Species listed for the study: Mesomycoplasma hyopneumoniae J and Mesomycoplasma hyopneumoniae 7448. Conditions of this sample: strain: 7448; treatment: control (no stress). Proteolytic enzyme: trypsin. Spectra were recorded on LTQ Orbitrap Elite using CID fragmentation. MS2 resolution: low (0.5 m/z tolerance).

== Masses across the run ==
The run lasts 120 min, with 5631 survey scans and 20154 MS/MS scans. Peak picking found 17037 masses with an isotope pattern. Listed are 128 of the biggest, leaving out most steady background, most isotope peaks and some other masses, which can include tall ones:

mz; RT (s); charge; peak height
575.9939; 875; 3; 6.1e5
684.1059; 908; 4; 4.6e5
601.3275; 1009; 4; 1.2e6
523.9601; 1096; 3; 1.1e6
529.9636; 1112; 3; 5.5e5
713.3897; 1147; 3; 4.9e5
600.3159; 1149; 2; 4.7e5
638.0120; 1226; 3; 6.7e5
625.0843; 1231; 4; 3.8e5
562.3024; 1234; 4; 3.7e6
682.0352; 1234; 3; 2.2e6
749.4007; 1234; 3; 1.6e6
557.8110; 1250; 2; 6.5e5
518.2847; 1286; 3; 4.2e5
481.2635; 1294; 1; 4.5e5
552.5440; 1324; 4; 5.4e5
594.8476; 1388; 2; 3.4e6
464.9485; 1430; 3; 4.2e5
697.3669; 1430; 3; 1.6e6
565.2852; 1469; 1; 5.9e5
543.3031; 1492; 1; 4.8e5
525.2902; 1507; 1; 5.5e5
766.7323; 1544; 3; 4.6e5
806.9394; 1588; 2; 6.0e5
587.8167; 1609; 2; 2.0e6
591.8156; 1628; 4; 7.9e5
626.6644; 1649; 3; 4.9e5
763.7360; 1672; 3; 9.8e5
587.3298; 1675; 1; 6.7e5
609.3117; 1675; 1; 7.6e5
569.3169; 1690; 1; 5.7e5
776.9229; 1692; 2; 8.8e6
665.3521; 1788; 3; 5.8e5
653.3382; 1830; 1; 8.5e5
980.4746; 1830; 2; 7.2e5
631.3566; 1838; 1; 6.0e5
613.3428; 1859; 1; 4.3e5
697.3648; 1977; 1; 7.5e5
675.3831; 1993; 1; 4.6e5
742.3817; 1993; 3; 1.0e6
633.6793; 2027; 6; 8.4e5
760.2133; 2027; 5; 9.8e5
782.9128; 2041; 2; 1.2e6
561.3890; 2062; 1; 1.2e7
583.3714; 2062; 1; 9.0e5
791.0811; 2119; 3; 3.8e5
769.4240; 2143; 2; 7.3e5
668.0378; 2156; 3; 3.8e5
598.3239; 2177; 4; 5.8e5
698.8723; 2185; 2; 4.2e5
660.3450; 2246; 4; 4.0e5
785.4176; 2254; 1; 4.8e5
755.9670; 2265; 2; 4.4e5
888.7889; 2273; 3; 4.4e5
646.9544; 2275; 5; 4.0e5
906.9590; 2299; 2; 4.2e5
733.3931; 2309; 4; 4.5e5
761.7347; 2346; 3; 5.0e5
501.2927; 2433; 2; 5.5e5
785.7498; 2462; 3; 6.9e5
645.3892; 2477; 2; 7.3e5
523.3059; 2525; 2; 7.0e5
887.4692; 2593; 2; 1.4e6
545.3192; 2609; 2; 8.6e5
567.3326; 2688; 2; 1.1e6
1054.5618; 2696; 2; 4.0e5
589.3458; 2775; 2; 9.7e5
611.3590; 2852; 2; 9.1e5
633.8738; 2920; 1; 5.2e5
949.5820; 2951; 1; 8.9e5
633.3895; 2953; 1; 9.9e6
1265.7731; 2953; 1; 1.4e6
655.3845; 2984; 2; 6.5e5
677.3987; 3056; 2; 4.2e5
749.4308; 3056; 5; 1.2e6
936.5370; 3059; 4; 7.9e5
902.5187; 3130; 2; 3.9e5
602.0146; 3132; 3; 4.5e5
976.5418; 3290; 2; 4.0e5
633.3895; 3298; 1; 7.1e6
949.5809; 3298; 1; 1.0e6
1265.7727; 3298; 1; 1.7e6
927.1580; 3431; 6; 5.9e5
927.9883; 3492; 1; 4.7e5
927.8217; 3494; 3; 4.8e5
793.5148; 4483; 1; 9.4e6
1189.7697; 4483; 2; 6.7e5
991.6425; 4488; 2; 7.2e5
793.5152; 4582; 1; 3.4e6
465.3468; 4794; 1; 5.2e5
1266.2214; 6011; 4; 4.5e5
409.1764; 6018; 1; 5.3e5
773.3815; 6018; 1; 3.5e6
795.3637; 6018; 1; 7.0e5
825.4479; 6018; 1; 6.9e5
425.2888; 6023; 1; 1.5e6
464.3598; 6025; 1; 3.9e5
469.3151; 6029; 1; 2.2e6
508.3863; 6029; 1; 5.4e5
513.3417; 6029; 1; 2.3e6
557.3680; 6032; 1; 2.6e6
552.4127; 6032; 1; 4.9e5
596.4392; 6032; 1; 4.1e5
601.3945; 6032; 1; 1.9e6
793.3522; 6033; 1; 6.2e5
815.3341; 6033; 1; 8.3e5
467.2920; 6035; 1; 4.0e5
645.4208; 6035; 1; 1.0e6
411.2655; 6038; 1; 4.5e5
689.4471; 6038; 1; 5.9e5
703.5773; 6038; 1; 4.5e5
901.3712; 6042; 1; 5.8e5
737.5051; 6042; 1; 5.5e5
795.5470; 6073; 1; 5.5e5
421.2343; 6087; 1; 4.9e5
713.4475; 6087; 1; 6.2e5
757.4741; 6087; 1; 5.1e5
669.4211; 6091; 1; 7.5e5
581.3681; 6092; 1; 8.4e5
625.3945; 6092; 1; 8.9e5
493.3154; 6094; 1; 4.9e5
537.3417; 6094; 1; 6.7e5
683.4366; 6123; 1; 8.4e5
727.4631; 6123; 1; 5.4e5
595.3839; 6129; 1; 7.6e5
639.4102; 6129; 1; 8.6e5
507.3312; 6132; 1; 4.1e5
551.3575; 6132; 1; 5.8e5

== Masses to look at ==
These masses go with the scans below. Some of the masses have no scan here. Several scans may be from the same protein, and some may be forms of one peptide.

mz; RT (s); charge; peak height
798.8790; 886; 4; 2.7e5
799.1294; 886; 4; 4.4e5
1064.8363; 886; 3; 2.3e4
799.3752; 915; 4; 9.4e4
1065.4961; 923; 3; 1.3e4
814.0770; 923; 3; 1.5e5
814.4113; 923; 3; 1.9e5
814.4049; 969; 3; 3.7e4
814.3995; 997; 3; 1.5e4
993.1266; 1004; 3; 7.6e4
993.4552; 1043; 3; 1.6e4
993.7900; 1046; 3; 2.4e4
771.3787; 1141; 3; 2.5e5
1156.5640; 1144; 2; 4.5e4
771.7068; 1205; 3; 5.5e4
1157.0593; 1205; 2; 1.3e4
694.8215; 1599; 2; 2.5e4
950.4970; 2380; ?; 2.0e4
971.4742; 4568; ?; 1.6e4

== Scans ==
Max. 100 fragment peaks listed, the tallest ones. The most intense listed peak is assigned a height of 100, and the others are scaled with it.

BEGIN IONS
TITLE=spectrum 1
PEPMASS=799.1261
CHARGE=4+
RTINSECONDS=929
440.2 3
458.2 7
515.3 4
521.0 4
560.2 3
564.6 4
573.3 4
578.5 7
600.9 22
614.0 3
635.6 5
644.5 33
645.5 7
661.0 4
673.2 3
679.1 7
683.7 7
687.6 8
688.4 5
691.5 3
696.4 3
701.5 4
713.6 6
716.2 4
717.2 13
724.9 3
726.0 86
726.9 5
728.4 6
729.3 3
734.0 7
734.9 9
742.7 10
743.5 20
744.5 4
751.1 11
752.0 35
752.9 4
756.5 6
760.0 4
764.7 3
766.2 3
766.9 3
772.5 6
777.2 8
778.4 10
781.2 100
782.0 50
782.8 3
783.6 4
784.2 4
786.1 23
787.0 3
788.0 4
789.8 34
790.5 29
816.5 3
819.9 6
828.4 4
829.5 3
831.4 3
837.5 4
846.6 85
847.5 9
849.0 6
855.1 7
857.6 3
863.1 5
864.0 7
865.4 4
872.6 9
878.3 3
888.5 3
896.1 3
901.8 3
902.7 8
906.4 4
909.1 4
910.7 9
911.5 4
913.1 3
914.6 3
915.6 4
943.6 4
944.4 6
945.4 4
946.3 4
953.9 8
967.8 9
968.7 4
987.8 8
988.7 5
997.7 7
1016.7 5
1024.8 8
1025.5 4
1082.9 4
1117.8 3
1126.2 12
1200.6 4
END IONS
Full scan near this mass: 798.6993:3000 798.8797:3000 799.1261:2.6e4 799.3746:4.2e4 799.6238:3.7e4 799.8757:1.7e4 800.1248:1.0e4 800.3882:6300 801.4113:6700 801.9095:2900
Marked peaks:
y7: 778.4
y8 +H: 915.6
y11 +PST: 1200.6
y11 2+: 600.9
y12 2+ +S: 644.5
y13 2+ +Y: 726.0
y14 2+ +Q: 789.8
y15 2+ +I: 846.6
y16 2+ +Q: 910.7
y17 2+ +N[+0.9840]: 967.8
y18 2+ +N: 1024.8
y20 2+ +SD: 1126.2
y20 3+: 751.1
b8: 943.6
b13 2+: 752.0
b15 2+ +IQ: 872.6
b16 2+ +Y: 953.9
Best hit: SKLENENQSDNN[+0.9840]QIQYSPSTHSLTTNSR, very low, 25%; alternatively SKLENENQSDNNQ[+0.9840]IQYSPSTHSLTTNSR, very low, 20%; alternatively SKLENENQSDN[+0.9840]NQIQYSPSTHSLTTNSR, very low, 15%; alternatively SKLEN[+0.9840]ENQSDNNQIQYSPSTHSLTTNSR, very low, 15%
Positional isomers that this scan does not fully resolve.
From: PB1 domain-containing protein (MHP7448_0662, Q4A765), if the peptide is right

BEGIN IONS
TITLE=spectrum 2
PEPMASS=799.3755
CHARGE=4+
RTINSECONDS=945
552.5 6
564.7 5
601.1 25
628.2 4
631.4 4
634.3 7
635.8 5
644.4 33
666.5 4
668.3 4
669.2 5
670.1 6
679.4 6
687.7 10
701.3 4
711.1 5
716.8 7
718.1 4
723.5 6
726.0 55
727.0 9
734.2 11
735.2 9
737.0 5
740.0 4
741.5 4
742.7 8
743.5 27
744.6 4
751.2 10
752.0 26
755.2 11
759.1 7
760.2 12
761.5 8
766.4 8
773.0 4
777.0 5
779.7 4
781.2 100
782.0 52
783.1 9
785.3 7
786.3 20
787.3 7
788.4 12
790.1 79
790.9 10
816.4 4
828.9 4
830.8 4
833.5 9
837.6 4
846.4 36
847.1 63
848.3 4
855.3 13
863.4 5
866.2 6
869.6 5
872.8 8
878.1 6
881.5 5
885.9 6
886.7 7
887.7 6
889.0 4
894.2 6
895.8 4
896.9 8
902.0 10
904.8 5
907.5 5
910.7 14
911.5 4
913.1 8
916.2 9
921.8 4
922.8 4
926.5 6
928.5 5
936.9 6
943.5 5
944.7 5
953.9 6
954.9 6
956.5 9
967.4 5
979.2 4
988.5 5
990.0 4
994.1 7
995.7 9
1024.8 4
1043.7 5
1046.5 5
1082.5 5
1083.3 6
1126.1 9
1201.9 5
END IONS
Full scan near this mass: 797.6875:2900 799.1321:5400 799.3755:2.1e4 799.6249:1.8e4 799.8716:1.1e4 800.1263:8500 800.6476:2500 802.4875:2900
Marked peaks:
y12 2+: 644.4
y13 2+ +Y: 726.0
y14 2+ +Q: 790.1
y15 2+ +I: 846.4
y16 2+ +Q: 910.7
y24 3+: 913.1
b6: 701.3
b7 +N[+0.9840]: 816.4
b12 2+: 687.7
b13 2+ +Q: 752.0
a7: 788.4
b15 2+ or b23 3+: 872.8
Best hit: SKLENEN[+0.9840]QSDNNQIQYSPSTHSLTTNSR isolated at M+1, low, 40%; alternatively SKLENEN[+0.9840]QSDN[+0.9840]NQIQYSPSTHSLTTNSR, very low, 15%; alternatively SKLENENQSDNNQ[+0.9840]IQYSPSTHSLTTNSR isolated at M+1, very low, 5%; alternatively SKLENEN[+0.9840]QSDNNQIQ[+0.9840]YSPSTHSLTTNSR, very low, 5%
From: PB1 domain-containing protein (MHP7448_0662, Q4A765), if the peptide is right

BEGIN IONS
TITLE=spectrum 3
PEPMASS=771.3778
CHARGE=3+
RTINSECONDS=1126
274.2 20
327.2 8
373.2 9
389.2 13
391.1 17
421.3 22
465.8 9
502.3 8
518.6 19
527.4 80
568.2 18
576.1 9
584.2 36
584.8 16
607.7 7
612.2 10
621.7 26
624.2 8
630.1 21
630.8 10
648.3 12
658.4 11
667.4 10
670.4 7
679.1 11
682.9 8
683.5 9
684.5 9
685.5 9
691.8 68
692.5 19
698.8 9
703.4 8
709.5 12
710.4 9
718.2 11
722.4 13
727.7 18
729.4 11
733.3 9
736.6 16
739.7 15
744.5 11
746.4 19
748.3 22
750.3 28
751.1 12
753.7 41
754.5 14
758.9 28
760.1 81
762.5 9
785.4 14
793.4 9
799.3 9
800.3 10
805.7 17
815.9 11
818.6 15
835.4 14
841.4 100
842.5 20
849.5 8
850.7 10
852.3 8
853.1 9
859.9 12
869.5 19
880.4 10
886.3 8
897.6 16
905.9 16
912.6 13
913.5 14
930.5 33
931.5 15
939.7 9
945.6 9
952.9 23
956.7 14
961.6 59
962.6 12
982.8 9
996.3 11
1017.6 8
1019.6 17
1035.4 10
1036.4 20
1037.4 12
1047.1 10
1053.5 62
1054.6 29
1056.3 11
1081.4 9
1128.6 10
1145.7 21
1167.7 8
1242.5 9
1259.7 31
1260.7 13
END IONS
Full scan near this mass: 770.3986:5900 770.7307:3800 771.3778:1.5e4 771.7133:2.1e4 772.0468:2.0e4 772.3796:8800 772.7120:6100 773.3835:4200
Marked peaks:
y2 +VR: 274.2
y3 +D: 389.2
y4 +I: 502.3
y6 +NQ: 744.5
y7 +P: 841.4
y9 +PD: 1053.5
y9 2+: 527.4
y10 +N: 1167.7
y10 2+: 584.2
y11 2+ +Q: 648.3
y12 2+ +S: 691.8
y13 2+ +L: 748.3
y14 2+ +N: 805.7
y15 2+ +Q: 869.5
y17 2+ +PS: 961.6
b4: 391.1
b7 +PSQ: 703.4
b9 +NL: 930.5
b10 +S: 1017.6
b11 +Q: 1145.7
b12 +N: 1259.7
b13 2+ +P: 679.1
b14 2+ +D: 736.6
b17 2+ +PNQ: 905.9
b8-NH3: 800.3
y7 iso1: 842.5
b9 iso1: 931.5
y9 iso1: 1054.6
b12 iso1: 1260.7
Best hit: TTTSPSQNLSQNPDPNQIDVR, high, 99%
From: PB1 domain-containing protein (MHP7448_0662, Q4A765)

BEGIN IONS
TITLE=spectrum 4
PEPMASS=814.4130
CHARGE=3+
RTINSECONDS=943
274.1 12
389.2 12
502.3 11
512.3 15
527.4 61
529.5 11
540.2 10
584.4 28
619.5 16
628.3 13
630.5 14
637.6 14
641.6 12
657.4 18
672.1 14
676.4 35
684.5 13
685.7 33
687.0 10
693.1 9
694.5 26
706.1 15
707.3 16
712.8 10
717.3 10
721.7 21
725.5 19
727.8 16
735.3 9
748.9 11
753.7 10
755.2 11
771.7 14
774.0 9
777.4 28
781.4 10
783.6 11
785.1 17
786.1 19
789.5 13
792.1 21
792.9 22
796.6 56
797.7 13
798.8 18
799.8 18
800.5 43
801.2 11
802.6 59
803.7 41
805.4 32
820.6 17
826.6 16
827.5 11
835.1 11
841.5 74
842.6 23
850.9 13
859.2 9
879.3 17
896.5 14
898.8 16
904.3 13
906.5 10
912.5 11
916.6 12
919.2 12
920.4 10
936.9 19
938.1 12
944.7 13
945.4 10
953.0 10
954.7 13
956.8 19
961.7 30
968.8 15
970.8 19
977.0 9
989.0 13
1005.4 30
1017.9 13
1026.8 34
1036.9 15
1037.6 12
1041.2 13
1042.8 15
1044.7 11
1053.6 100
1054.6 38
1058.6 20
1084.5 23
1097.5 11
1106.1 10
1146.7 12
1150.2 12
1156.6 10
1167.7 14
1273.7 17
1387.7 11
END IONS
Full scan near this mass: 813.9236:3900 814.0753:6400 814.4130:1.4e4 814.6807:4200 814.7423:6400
Marked peaks:
y2 +VR: 274.1
y3 +D: 389.2
y4 +I: 502.3
y5 +Q: 630.5
y7 +PN: 841.5
y9 +PD: 1053.6
y9 2+: 527.4
y10 +N: 1167.7
y14 2+: 805.4
y18 2+: 1005.4
y20 2+ +TT: 1106.1
y21 2+ +T: 1156.6
b9: 945.4
b10 +L: 1058.6
b12 +SQ: 1273.7
b12 2+: 637.6
b13 +N: 1387.7
b13 2+: 694.5
b15 2+ +PD: 800.5
b19 2+: 1026.8
y14-H2O 2+: 796.6
y7 iso1: 842.6
y9 iso1: 1054.6
Best hit: KTTTSPSQNLSQNPDPNQIDVR isolated at M+1, fairly high, 95%
From: PB1 domain-containing protein (MHP7448_0662, Q4A765)

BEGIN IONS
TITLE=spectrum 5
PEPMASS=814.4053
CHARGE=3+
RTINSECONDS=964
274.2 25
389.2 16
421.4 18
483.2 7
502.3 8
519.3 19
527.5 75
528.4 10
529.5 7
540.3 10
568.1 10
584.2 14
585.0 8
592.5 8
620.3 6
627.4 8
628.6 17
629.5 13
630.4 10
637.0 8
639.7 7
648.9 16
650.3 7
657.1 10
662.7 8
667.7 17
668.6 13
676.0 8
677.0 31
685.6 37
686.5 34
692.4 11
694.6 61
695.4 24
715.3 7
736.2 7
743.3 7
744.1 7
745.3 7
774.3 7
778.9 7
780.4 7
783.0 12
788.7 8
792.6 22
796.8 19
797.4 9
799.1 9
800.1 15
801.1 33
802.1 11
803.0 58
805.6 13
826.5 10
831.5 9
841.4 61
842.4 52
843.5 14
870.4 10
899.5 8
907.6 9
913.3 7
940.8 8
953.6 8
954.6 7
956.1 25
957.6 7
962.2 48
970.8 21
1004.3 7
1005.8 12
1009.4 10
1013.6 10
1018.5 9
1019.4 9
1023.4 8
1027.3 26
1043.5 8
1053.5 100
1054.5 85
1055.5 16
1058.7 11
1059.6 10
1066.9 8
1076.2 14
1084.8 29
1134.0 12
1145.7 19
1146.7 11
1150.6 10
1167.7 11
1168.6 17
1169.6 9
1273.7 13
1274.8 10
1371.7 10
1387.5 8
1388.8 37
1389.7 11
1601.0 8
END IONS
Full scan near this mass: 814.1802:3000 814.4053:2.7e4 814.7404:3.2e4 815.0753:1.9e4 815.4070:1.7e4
Compared with scan 3, the neutral mass is about 129.08 Da heavier. Shared peaks include scan 3's y2, y3, y4, y7, y9 and y9 2+. Shifted by that mass, divided by the ion's charge: scan 3's b12 to 1388.8 (b13 here), b13 2+ to 743.3 (b14 2+ here), b14 2+ to 801.1 (b15 2+ here), b17 2+ to 970.8 (b18 2+ here), y10 2+ to 648.9 (y11 2+ here).
Marked peaks:
y2 +VR: 274.2
y3 +D: 389.2
y4 +I: 502.3
y5 +Q: 630.4
y7 +PN: 841.4
y7 2+: 421.4
y9 +PD: 1053.5
y9 2+: 527.5
y10 +N[+0.9840]: 1168.6
y10 2+: 585.0
y11 2+ +Q: 648.9
y12 2+ +S: 692.4
y16 2+: 913.3
y17 2+ +P: 962.2
y18 2+ +S: 1005.8
b5: 519.3
b8 +PSQ: 831.5
b10 +NL: 1058.7
b11 +S: 1145.7
b12 +Q: 1273.7
b13 +N[+0.9840]: 1388.8
b13 2+: 694.6
b14 2+ +P: 743.3
b15 2+ +D: 801.1
b18 2+ +PNQ: 970.8
b19 2+ +I: 1027.3
b20 2+ +D: 1084.8
b21 2+ +V: 1134.0
y9 iso1: 1054.5
b11 iso1: 1146.7
y10 iso1: 1169.6
b12 iso1: 1274.8
b13 iso1: 1389.7
Best hit: KTTTSPSQNLSQN[+0.9840]PDPNQIDVR, low, 60%; alternatively KTTTSPSQNLSQ[+0.9840]NPDPNQIDVR, very low, 20%; alternatively KTTTSPSQNLSQNPDPN[+0.9840]QIDVR, very low, 15%
Positional isomers that this scan does not fully resolve.
From: PB1 domain-containing protein (MHP7448_0662, Q4A765)

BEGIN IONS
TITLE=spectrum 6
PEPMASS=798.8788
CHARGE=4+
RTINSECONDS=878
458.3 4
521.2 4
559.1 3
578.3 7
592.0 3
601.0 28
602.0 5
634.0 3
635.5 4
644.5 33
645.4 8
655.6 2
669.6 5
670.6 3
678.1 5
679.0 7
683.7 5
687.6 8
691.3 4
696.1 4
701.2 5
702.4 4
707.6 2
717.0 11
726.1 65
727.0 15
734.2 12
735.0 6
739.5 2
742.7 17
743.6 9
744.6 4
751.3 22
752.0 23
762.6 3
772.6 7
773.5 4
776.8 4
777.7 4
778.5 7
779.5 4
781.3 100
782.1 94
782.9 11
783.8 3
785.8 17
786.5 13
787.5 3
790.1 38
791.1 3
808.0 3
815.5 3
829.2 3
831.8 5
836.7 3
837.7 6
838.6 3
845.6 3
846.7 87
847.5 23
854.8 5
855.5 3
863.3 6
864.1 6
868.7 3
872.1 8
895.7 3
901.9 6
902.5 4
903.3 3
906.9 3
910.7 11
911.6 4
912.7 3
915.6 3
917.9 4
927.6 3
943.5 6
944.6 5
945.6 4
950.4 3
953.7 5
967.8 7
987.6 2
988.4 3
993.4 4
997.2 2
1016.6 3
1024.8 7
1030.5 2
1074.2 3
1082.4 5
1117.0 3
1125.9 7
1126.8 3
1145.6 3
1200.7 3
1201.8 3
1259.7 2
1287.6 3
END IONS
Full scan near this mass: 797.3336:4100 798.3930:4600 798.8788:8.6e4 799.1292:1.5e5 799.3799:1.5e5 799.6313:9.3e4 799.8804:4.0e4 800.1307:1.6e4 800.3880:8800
Marked peaks:
y5: 578.3
y6 +L: 691.3
y7 +S: 778.5
y8 +H: 915.6
y9 +T: 1016.6
y11 +PS: 1200.7
y11 2+: 601.0
y12 +S: 1287.6
y12 2+: 644.5
y13 2+ +Y: 726.1
y14 2+ +Q: 790.1
y15 2+ +I: 846.7
y16 2+ +Q: 910.7
b7: 815.5
b8 +Q: 943.5
b9 +S: 1030.5
b10 +D: 1145.6
b12 2+ +NN: 687.6
b13 2+ +Q: 751.3
b15 2+ +IQ: 872.1
y7 iso1: 779.5
b8 iso1: 944.6
y11 iso1: 1201.8
Best hit: SKLENENQSDNNQIQYSPSTHSLTTNSR, high, 99%
From: PB1 domain-containing protein (MHP7448_0662, Q4A765)

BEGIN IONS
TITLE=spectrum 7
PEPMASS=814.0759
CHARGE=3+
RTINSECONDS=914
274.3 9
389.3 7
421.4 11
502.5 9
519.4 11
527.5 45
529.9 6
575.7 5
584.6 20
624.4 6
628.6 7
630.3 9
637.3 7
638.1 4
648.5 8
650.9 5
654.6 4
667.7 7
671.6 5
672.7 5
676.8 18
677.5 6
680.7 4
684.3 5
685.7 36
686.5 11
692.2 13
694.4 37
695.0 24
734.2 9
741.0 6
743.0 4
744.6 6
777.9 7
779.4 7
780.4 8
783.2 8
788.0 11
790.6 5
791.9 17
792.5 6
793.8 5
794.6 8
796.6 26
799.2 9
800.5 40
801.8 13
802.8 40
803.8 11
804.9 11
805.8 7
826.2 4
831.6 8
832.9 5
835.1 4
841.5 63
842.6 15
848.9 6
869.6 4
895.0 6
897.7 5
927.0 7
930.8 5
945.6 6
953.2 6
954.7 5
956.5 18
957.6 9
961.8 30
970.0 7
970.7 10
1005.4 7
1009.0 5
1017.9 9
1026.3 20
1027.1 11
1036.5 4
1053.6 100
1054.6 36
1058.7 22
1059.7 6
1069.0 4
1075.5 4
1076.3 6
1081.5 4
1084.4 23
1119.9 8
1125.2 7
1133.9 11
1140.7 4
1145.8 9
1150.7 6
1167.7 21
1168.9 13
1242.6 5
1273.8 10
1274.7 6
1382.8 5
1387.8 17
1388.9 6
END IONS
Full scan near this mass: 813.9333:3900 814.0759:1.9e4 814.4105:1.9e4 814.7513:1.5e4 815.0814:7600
Compared with scan 3, the neutral mass is about 128.09 Da heavier. Recurring here: that scan's y9, y9 2+, y10, y10 2+, y11 2+, y12 2+, y15 2+ and y17 2+. Shifted by that mass: scan 3's b4 to 519.4 (b5 here), b7 to 831.6 (b8 here), b9 to 1058.7 (b10 here), b10 to 1145.8 (b11 here), b11 to 1273.8 (b12 here).
Marked peaks:
y2 +VR: 274.3
y3 +D: 389.3
y4 +I: 502.5
y5 +Q: 630.3
y6 +N: 744.6
y7 +P: 841.5
y7 2+: 421.4
y8 +D: 956.5
y9 +P: 1053.6
y9 2+: 527.5
y10 +N: 1167.7
y10 2+: 584.6
y11 2+ +Q: 648.5
y12 +S: 1382.8
y12 2+: 692.2
y15 2+ +QNL: 869.6
y17 2+ +PS: 961.8
b5: 519.4
b8 +PSQ: 831.6
b9 +N: 945.6
b10 +L: 1058.7
b10 2+: 529.9
b11 +S: 1145.8
b12 +Q: 1273.8
b13 +N: 1387.8
b13 2+: 694.4
b14 2+ +P: 743.0
b15 2+ +D: 800.5
b20 2+: 1084.4
b21 2+ +V: 1133.9
y10-NH3: 1150.7
y14-H2O 2+: 796.6
b13-H2O 2+: 685.7
b14-H2O 2+: 734.2
y7 iso1: 842.6
y8 iso1: 957.6
y9 iso1: 1054.6
b10 iso1: 1059.7
y10 iso1: 1168.9
b12 iso1: 1274.7
b13 iso1: 1388.9
Best hit: KTTTSPSQNLSQNPDPNQIDVR, high, 99%
From: PB1 domain-containing protein (MHP7448_0662, Q4A765)

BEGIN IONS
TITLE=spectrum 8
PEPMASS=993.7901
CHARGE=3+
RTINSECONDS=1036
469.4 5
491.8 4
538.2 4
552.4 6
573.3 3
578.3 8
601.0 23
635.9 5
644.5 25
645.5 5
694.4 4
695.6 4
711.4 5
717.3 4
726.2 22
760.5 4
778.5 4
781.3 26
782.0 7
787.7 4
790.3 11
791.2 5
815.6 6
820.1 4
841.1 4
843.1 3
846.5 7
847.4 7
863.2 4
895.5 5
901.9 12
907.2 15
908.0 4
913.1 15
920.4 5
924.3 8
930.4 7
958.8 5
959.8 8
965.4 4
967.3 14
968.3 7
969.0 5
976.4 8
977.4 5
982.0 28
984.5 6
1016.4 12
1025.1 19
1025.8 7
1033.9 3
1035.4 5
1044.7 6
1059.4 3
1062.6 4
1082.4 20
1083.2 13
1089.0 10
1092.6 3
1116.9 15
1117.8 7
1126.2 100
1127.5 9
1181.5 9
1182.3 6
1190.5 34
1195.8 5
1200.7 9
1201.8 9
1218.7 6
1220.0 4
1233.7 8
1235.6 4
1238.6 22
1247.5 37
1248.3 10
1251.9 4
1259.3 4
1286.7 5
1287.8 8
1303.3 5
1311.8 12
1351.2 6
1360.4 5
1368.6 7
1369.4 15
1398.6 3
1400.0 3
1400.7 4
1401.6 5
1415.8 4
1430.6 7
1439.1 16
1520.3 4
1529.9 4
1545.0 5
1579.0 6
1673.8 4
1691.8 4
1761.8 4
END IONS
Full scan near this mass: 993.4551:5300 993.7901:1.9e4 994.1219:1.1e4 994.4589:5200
Marked peaks:
y5: 578.3
y7 +SL: 778.5
y9 +TH: 1016.4
y11 +PS: 1200.7
y11 2+: 601.0
y12 +S: 1287.8
y12 2+: 644.5
y13 2+ +Y: 726.2
y14 2+ +Q[+0.9840]: 790.3
y18 2+: 1025.1
y19 2+ +D: 1082.4
y20 2+ +S: 1126.2
y21 2+ +Q: 1190.5
y22 2+ +N: 1247.5
y23 2+ +E: 1311.8
y24 2+ +N: 1368.6
y24 3+: 913.1
b8: 930.4
b14: 1691.8
b17 2+ +SPS: 982.0
y14-H2O 2+: 781.3
y16-H2O 2+: 901.9
y20-H2O 2+: 1116.9
y21-NH3 2+ or y21-H2O 2+: 1181.5
Best hit: LENENQSDNNQIQ[+0.9840]YSPSTHSLTTNSR isolated at M+1, very low, 25%; alternatively LENENQ[+0.9840]SDN[+0.9840]NQIQYSPSTHSLTTNSR, very low, 20%; alternatively LENENQSDNN[+0.9840]Q[+0.9840]IQYSPSTHSLTTNSR, very low, 10%; alternatively LENENQSDN[+0.9840]NQ[+0.9840]IQYSPSTHSLTTNSR, very low, 5%
From: PB1 domain-containing protein (MHP7448_0662, Q4A765), if the peptide is right

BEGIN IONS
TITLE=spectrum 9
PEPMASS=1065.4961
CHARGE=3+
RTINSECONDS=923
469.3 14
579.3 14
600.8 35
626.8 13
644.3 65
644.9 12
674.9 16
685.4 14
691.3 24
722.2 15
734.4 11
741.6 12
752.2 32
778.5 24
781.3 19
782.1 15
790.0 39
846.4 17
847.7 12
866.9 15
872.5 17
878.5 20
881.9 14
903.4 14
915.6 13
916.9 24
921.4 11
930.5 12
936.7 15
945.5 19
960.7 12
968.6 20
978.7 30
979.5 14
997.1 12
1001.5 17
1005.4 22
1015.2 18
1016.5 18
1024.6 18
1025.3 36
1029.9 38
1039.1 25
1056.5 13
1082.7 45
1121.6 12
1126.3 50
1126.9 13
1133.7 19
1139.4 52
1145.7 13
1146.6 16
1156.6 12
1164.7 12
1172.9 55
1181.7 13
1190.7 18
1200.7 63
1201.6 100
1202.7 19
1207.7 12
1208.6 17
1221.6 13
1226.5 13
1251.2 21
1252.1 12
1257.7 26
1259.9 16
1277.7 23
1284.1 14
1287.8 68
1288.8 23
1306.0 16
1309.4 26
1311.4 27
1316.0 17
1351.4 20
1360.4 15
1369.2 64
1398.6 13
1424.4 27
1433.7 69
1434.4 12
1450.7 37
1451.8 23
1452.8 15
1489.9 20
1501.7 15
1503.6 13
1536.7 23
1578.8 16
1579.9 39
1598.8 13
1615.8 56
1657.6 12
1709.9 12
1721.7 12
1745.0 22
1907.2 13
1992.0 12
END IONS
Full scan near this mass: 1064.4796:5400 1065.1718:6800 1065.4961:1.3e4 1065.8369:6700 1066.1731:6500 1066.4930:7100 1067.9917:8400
Marked peaks:
y6: 691.3
y7 +S: 778.5
y8 +H: 915.6
y9 +T: 1016.5
y11 +PS: 1200.7
y11 2+: 600.8
y12 +S: 1287.8
y12 2+: 644.3
y13 +Y: 1450.7
y14 +Q: 1578.8
y14 2+: 790.0
y15 2+ +I: 846.4
y17 2+ +N[+0.9840]Q[+0.9840]: 968.6
y18 2+ +N: 1025.3
y19 2+ +D: 1082.7
y20 2+ +S: 1126.3
y21 2+ +Q: 1190.7
y24 2+ +NEN: 1369.2
y25 2+ +E: 1433.7
b10: 1145.7
b13 +NN[+0.9840]Q[+0.9840]: 1503.6
b13 2+: 752.2
b15 +IQ: 1745.0
b23 2+: 1309.4
b26 3+ +TTN: 978.7
b27-H2O 2+: 1501.7
y12 iso1: 1288.8
y13 iso1: 1451.8
Best hit: SKLENENQSDNN[+0.9840]Q[+0.9840]IQYSPSTHSLTTNSR, very low, 20%; alternatively SKLENENQSDNN[+0.9840]QIQYSPSTHSLTTNSR isolated at M+1, very low, 20%; alternatively SKLEN[+0.9840]ENQSDNNQ[+0.9840]IQYSPSTHSLTTNSR, very low, 10%; alternatively SKLEN[+0.9840]ENQSDN[+0.9840]NQIQYSPSTHSLTTNSR, very low, 5%
From: PB1 domain-containing protein (MHP7448_0662, Q4A765), if the peptide is right

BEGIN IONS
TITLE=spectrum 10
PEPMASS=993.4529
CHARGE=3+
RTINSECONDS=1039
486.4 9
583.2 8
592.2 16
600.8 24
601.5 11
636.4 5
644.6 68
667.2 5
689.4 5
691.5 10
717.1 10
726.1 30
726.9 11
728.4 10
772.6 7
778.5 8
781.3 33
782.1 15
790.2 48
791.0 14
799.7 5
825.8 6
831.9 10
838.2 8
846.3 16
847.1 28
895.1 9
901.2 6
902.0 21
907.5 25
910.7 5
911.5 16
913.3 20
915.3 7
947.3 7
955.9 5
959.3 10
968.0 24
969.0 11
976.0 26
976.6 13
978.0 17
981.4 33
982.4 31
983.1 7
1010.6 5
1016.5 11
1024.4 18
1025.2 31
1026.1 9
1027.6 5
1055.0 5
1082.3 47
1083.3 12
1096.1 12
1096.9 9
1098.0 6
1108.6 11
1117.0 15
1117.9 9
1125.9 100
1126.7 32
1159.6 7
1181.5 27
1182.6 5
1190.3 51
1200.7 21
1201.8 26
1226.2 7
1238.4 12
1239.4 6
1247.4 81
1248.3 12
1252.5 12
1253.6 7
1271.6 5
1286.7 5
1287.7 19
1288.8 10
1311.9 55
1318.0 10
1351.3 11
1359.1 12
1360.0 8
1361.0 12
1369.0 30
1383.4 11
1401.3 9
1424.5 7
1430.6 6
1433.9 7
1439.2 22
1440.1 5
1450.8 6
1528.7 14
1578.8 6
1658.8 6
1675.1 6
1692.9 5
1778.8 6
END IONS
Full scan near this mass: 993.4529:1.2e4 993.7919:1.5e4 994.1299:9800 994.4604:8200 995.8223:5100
Marked peaks:
y6: 691.5
y7 +S: 778.5
y8 +H: 915.3
y9 +T: 1016.5
y11 +PS: 1200.7
y11 2+: 600.8
y12 +S: 1287.7
y12 2+: 644.6
y13 +Y: 1450.8
y13 2+: 726.1
y14 2+ +Q[+0.9840]: 790.2
y15 +I: 1692.9
y15 2+: 847.1
y17 2+ +NQ: 968.0
y18 2+ +N: 1025.2
y19 2+ +D: 1082.3
y20 2+ +S: 1125.9
y21 2+ +Q: 1190.3
y22 2+ +N: 1247.4
y22 3+: 831.9
y23 2+ +E: 1311.9
y24 2+ +N: 1369.0
y25 3+ +E: 955.9
b4: 486.4
b6 +NQ: 728.4
b11: 1286.7
b13 +IQ[+0.9840]: 1528.7
b14 2+ +Y: 846.3
b15 +S: 1778.8
b24 2+: 1359.1
b5-NH3: 583.2
y12 iso1: 1288.8
Best hit: LENENQSDNNQIQ[+0.9840]YSPSTHSLTTNSR, low, 45%; alternatively LENENQSDNN[+0.9840]QIQYSPSTHSLTTNSR, low, 40%; alternatively LENENQSDNNQ[+0.9840]IQYSPSTHSLTTNSR, very low, 10%
Positional isomers that this scan does not fully resolve.
From: PB1 domain-containing protein (MHP7448_0662, Q4A765)

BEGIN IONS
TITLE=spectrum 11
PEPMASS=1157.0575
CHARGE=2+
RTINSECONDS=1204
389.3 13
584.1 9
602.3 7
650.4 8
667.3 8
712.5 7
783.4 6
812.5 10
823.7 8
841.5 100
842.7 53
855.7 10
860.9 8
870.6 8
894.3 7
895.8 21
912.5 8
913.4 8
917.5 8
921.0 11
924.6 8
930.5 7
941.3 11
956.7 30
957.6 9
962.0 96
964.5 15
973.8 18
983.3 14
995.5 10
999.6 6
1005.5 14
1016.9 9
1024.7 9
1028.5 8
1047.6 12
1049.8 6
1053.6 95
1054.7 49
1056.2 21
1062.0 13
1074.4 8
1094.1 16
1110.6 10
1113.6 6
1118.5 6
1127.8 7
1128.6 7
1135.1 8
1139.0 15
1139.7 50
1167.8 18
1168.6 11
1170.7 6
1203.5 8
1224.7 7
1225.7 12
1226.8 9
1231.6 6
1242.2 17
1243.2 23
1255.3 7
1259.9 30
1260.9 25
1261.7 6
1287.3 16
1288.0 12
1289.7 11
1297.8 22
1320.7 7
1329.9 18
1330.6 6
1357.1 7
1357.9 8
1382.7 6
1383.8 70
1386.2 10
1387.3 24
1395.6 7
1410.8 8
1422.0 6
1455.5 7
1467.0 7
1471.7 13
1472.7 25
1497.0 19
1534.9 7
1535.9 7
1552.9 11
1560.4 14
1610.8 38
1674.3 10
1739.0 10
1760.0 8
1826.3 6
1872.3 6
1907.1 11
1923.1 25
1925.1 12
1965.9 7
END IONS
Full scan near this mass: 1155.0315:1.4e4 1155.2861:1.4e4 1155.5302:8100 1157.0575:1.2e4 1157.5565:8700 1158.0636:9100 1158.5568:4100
Against scan 3, this peptide measures about 0.99 Da heavier. The peaks in common include that scan's b9, y3, y7, y9, y10 and y17 2+.
Marked peaks:
y3 +DVR: 389.3
y7: 841.5
y8 +D: 956.7
y9 +P: 1053.6
y10 +N: 1167.8
y12 +SQ[+0.9840]: 1383.8
y13 +L: 1497.0
y14 +N: 1610.8
y15 +Q: 1739.0
y17 +PS: 1923.1
y17 2+: 962.0
y19 2+ +TS: 1056.2
b9: 930.5
b13: 1357.9
b14 +D: 1472.7
b18: 1925.1
y7-H2O: 823.7
b9-H2O: 912.5
b10-H2O: 999.6
b11-H2O: 1128.6
b15-NH3: 1552.9
b18-H2O: 1907.1
y8 iso1: 957.6
y9 iso1: 1054.7
y10 iso1: 1168.6
Best hit: TTTSPSQNLSQ[+0.9840]NPDPNQIDVR, low, 55%; alternatively TTTSPSQNLSQN[+0.9840]PDPNQIDVR, low, 40%
Positional isomers that this scan does not fully resolve.
From: PB1 domain-containing protein (MHP7448_0662, Q4A765)

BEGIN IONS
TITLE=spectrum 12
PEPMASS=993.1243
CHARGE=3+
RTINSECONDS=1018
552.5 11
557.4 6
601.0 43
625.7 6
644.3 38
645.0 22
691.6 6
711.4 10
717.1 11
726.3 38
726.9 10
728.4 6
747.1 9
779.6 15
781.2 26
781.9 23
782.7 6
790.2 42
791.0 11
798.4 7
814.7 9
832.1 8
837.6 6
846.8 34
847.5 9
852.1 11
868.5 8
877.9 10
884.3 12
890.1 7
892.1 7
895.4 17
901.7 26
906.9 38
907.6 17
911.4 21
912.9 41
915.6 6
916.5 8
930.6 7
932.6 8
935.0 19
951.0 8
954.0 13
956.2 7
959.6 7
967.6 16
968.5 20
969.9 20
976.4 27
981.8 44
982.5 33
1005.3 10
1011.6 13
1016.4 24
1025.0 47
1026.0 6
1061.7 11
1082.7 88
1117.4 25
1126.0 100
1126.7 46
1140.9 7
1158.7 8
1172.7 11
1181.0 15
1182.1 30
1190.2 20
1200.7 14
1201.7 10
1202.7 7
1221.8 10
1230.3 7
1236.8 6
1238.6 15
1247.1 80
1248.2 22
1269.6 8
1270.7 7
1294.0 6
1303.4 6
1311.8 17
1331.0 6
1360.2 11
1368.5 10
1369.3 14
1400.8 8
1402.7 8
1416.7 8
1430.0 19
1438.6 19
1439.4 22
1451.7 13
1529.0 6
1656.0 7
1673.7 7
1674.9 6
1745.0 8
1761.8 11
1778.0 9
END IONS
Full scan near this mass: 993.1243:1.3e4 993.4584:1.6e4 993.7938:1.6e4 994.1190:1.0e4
Against scan 6, the neutral mass is about 215.14 Da lighter. The peaks in common include scan 6's y8, y11 2+, y13 2+, y14 2+ and y15 2+. Shifted by that mass: that scan's b8 to 728.4 (b6 here), b10 to 930.6 (b8 here).
Marked peaks:
y8: 915.6
y10 2+ +ST: 552.5
y11 2+ +P: 601.0
y13 2+ +YS: 726.3
y14 2+ +Q: 790.2
y15 2+ +I: 846.8
y17 2+ +NQ: 967.6
y20 2+ +SDN: 1126.0
y24 2+: 1368.5
y24 3+: 912.9
b6: 728.4
b8 +SD: 930.6
b17 2+: 981.8
b7-NH3: 798.4
y11 or b21 2+: 1200.7
Best hit: LENENQSDNNQIQYSPSTHSLTTNSR, high, 98%
From: PB1 domain-containing protein (MHP7448_0662, Q4A765)

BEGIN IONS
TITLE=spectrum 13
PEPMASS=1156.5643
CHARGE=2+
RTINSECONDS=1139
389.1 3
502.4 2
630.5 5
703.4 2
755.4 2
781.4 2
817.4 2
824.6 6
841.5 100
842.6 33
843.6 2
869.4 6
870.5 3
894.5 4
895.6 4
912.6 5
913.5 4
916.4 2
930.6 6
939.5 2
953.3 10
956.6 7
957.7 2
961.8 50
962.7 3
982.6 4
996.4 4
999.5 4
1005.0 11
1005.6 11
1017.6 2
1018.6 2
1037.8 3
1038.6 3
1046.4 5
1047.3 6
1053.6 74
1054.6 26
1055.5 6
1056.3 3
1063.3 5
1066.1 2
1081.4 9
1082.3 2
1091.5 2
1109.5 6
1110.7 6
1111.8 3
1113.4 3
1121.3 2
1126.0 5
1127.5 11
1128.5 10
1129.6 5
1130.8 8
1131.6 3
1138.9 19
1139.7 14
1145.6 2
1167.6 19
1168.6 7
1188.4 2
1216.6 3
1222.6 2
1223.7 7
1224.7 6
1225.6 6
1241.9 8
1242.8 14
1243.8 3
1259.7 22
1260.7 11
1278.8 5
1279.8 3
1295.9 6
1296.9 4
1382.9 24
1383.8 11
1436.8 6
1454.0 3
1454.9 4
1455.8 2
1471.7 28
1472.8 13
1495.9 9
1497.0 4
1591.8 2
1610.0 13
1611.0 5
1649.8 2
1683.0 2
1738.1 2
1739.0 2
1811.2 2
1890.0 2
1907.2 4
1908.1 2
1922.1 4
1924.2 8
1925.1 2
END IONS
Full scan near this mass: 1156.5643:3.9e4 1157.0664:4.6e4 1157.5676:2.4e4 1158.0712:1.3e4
The same neutral mass as scan 3, at another charge and at about the same time. Shared peaks include scan 3's b11, b12, y3, y4, y7, y9, y10 and y17 2+.
Marked peaks:
y3 +DVR: 389.1
y4 +I: 502.4
y5 +Q: 630.5
y7 +PN: 841.5
y8 +D: 956.6
y9 +P: 1053.6
y10 +N: 1167.6
y11 +Q: 1295.9
y12 +S: 1382.9
y13 +L: 1495.9
y14 +N: 1610.0
y15 +Q: 1738.1
y17 +PS: 1922.1
y17 2+: 961.8
y18 2+ +S: 1005.0
b7: 703.4
b8 +N: 817.4
b9 +L: 930.6
b10 +S: 1017.6
b11 +Q: 1145.6
b12 +N: 1259.7
b14 +PD: 1471.7
b16 +PN: 1683.0
b18 +QI: 1924.2
y7-NH3: 824.6
y8-NH3: 939.5
y11-NH3: 1278.8
y14-H2O: 1591.8
b9-H2O: 912.6
b10-H2O: 999.5
b11-H2O: 1127.5
b12-NH3: 1242.8
y7 iso1: 842.6
y8 iso1: 957.7
y9 iso1: 1054.6
b11-H2O iso1: 1128.5
y10 iso1: 1168.6
b12-NH3 iso1: 1243.8
b12 iso1: 1260.7
y11-NH3 iso1: 1279.8
y11 iso1: 1296.9
y12 iso1: 1383.8
b14 iso1: 1472.8
y13 iso1: 1497.0
y14 iso1: 1611.0
y15 iso1: 1739.0
b18 iso1: 1925.1
Best hit: TTTSPSQNLSQNPDPNQIDVR, high, 99%
From: PB1 domain-containing protein (MHP7448_0662, Q4A765)

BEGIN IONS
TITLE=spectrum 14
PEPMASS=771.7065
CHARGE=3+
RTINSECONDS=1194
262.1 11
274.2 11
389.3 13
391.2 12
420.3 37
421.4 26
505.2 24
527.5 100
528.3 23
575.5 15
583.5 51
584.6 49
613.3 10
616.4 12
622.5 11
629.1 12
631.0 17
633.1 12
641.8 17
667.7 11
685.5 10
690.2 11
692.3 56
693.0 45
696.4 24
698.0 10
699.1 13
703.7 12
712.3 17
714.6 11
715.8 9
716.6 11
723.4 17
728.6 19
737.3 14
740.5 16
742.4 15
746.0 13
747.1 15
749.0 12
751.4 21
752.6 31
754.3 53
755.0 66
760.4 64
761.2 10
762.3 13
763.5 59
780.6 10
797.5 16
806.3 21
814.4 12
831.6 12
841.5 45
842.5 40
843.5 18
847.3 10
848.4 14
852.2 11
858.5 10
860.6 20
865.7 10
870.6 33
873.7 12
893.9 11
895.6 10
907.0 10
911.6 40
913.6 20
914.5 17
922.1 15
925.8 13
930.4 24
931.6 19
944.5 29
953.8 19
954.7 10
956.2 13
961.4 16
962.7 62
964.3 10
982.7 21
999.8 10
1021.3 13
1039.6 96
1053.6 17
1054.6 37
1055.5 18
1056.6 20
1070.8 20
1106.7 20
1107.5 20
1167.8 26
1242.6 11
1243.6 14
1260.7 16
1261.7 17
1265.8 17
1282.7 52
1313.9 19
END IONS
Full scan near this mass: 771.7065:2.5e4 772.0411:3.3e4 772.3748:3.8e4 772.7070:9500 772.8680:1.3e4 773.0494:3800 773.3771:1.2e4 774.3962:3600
Against scan 13, this peptide measures about 0.98 Da heavier. The peaks in common include that scan's b9, y3, y7, y9 and y10.
Marked peaks:
y2 +VR: 274.2
y3 +D: 389.3
y7: 841.5
y9 +PD: 1053.6
y9 2+: 527.5
y10 +N: 1167.8
y12 2+ +SQ[+0.9840]: 692.3
y13 2+ +L: 749.0
y14 2+ +N: 806.3
y20 2+: 1106.7
b4: 391.2
b9: 930.4
b12 +SQ[+0.9840]N: 1260.7
b12 2+: 631.0
b7-H2O: 685.5
b6 or y10-H2O 2+: 575.5
y16 2+ or b9-NH3: 913.6
Best hit: TTTSPSQNLSQ[+0.9840]NPDPNQIDVR, low, 50%; alternatively TTTSPSQNLSQN[+0.9840]PDPNQIDVR, very low, 25%; alternatively TTTSPSQN[+0.9840]LSQNPDPNQIDVR, very low, 10%
Positional isomers that this scan does not fully resolve.
From: PB1 domain-containing protein (MHP7448_0662, Q4A765)

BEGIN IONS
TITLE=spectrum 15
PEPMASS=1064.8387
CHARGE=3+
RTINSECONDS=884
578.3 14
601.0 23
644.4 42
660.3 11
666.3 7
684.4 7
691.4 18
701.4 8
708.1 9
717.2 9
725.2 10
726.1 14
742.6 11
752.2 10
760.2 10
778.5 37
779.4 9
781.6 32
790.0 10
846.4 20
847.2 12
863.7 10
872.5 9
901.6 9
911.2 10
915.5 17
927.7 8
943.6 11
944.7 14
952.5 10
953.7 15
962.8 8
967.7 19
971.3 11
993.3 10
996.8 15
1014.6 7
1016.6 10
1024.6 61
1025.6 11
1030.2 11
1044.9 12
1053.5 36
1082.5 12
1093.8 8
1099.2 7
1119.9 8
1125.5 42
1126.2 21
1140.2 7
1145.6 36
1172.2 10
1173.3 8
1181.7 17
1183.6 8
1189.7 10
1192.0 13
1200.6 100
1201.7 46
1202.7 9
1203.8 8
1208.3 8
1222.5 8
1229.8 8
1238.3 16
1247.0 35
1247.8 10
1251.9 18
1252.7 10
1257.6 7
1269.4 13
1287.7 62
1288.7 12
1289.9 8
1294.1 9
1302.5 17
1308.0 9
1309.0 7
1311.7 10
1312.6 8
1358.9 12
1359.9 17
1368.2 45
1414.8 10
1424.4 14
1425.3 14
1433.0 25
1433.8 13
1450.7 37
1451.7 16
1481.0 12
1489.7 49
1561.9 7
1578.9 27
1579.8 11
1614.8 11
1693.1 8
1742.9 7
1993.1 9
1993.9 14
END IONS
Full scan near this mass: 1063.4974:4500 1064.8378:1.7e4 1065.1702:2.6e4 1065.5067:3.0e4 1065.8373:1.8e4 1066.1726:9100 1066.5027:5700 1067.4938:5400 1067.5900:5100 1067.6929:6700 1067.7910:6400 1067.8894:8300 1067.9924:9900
The same neutral mass as scan 6, at another charge and at about the same time. Recurring here: that scan's y9, y11, y11 2+, y12, y12 2+, y13 2+, y14 2+ and y15 2+.
Marked peaks:
y5: 578.3
y6 +L: 691.4
y7 +S: 778.5
y8 +H: 915.5
y9 +T: 1016.6
y11 +PS: 1200.6
y11 2+: 601.0
y12 +S: 1287.7
y12 2+: 644.4
y13 +Y: 1450.7
y13 2+: 726.1
y14 +Q: 1578.9
y14 2+: 790.0
y15 2+ +I: 846.4
y17 2+ +NQ: 967.7
y18 2+ +N: 1024.6
y20 2+ +SD: 1125.5
y21 2+ +Q: 1189.7
y22 2+ +N: 1247.0
y24 2+ +NE: 1368.2
b6: 701.4
b8 +NQ: 943.6
b10 +SD: 1145.6
b14: 1614.8
b15 +Q: 1742.9
b16 2+ +Y: 953.7
b17 +S: 1993.1
b21 2+: 1208.3
b22 2+ +S: 1251.9
b24 2+ +LT: 1358.9
y11-NH3: 1183.6
y14-NH3: 1561.9
y16-H2O 2+: 901.6
b6-NH3: 684.4
b16-H2O 2+: 944.7
y7 iso1: 779.4
y11 iso1: 1201.7
y12 iso1: 1288.7
y13 iso1: 1451.7
y14 iso1: 1579.8
Best hit: SKLENENQSDNNQIQYSPSTHSLTTNSR, high, 99%
From: PB1 domain-containing protein (MHP7448_0662, Q4A765)

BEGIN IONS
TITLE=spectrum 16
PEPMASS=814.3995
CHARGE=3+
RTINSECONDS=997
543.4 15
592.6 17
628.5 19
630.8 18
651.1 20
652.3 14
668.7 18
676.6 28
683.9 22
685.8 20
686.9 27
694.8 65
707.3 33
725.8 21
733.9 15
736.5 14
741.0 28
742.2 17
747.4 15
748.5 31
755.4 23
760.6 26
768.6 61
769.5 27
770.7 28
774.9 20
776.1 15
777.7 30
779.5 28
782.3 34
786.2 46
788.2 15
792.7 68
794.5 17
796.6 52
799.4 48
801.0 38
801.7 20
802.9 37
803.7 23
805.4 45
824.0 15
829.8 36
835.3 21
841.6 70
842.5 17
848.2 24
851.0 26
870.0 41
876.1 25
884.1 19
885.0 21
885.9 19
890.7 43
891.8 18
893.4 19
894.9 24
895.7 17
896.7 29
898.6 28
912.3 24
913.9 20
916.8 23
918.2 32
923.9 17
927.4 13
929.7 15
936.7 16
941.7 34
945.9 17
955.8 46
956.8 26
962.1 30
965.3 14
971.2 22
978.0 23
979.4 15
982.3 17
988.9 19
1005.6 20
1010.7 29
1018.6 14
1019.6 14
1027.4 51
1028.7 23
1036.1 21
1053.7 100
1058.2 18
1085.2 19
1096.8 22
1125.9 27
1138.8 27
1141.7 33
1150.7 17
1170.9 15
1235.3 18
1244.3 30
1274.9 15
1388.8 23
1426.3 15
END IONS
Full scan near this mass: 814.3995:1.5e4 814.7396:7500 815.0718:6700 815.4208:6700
Marked peaks:
y7: 841.6
y9 +PD: 1053.7
y13 2+: 748.5
y14 2+ +N: 805.4
y15 2+ +Q[+0.9840]: 870.0
y18 2+ +SPS: 1005.6
b13: 1388.8
b13 2+: 694.8
b15 2+ +PD: 801.0
b19 2+: 1027.4
y7 iso1: 842.5
Best hit: KTTTSPSQ[+0.9840]NLSQNPDPNQIDVR, low, 40%; alternatively KTTTSPSQNLSQ[+0.9840]NPDPNQIDVR, very low, 20%; alternatively KTTTSPSQN[+0.9840]LSQNPDPNQIDVR, very low, 20%; alternatively KTTTSPSQNLSQN[+0.9840]PDPNQIDVR, very low, 10%
Positional isomers that this scan does not fully resolve.
From: PB1 domain-containing protein (MHP7448_0662, Q4A765)

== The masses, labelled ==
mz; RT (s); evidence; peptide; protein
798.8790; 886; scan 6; SKLENENQSDNNQIQYSPSTHSLTTNSR; PB1 domain-containing protein (Q4A765)
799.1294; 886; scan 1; SKLENENQSDNN[+0.9840]QIQYSPSTHSLTTNSR (only a guess); PB1 domain-containing protein (Q4A765), if the peptide is right
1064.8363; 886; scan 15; SKLENENQSDNNQIQYSPSTHSLTTNSR; PB1 domain-containing protein (Q4A765)
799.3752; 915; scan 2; SKLENEN[+0.9840]QSDNNQIQYSPSTHSLTTNSR isolated at M+1 (only a guess); PB1 domain-containing protein (Q4A765), if the peptide is right
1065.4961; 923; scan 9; SKLENENQSDNN[+0.9840]Q[+0.9840]IQYSPSTHSLTTNSR (only a guess); PB1 domain-containing protein (Q4A765), if the peptide is right
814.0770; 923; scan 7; KTTTSPSQNLSQNPDPNQIDVR; PB1 domain-containing protein (Q4A765)
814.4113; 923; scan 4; KTTTSPSQNLSQNPDPNQIDVR isolated at M+1; PB1 domain-containing protein (Q4A765)
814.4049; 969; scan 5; KTTTSPSQNLSQN[+0.9840]PDPNQIDVR (site uncertain); PB1 domain-containing protein (Q4A765)
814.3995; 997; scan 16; KTTTSPSQ[+0.9840]NLSQNPDPNQIDVR (site uncertain); PB1 domain-containing protein (Q4A765)
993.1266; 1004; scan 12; LENENQSDNNQIQYSPSTHSLTTNSR; PB1 domain-containing protein (Q4A765)
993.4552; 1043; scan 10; LENENQSDNNQIQ[+0.9840]YSPSTHSLTTNSR (site uncertain); PB1 domain-containing protein (Q4A765)
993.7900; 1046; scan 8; LENENQSDNNQIQ[+0.9840]YSPSTHSLTTNSR isolated at M+1 (only a guess); PB1 domain-containing protein (Q4A765), if the peptide is right
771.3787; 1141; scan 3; TTTSPSQNLSQNPDPNQIDVR; PB1 domain-containing protein (Q4A765)
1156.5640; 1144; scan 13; TTTSPSQNLSQNPDPNQIDVR; PB1 domain-containing protein (Q4A765)
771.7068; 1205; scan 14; TTTSPSQNLSQ[+0.9840]NPDPNQIDVR (site uncertain); PB1 domain-containing protein (Q4A765)
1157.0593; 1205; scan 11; TTTSPSQNLSQ[+0.9840]NPDPNQIDVR (site uncertain); PB1 domain-containing protein (Q4A765)
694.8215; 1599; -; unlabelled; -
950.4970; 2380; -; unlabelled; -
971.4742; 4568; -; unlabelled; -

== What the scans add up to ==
- Scans 3, 4, 5, 6, 7, 10, 11, 12, 13, 14, 15 and 16: 4 peptides of PB1 domain-containing protein (MHP7448_0662, Q4A765). These scans cover residues 1040-1067 and 1086-1107 of its 1213 residues. Scans 1, 2, 8 and 9 may belong here too.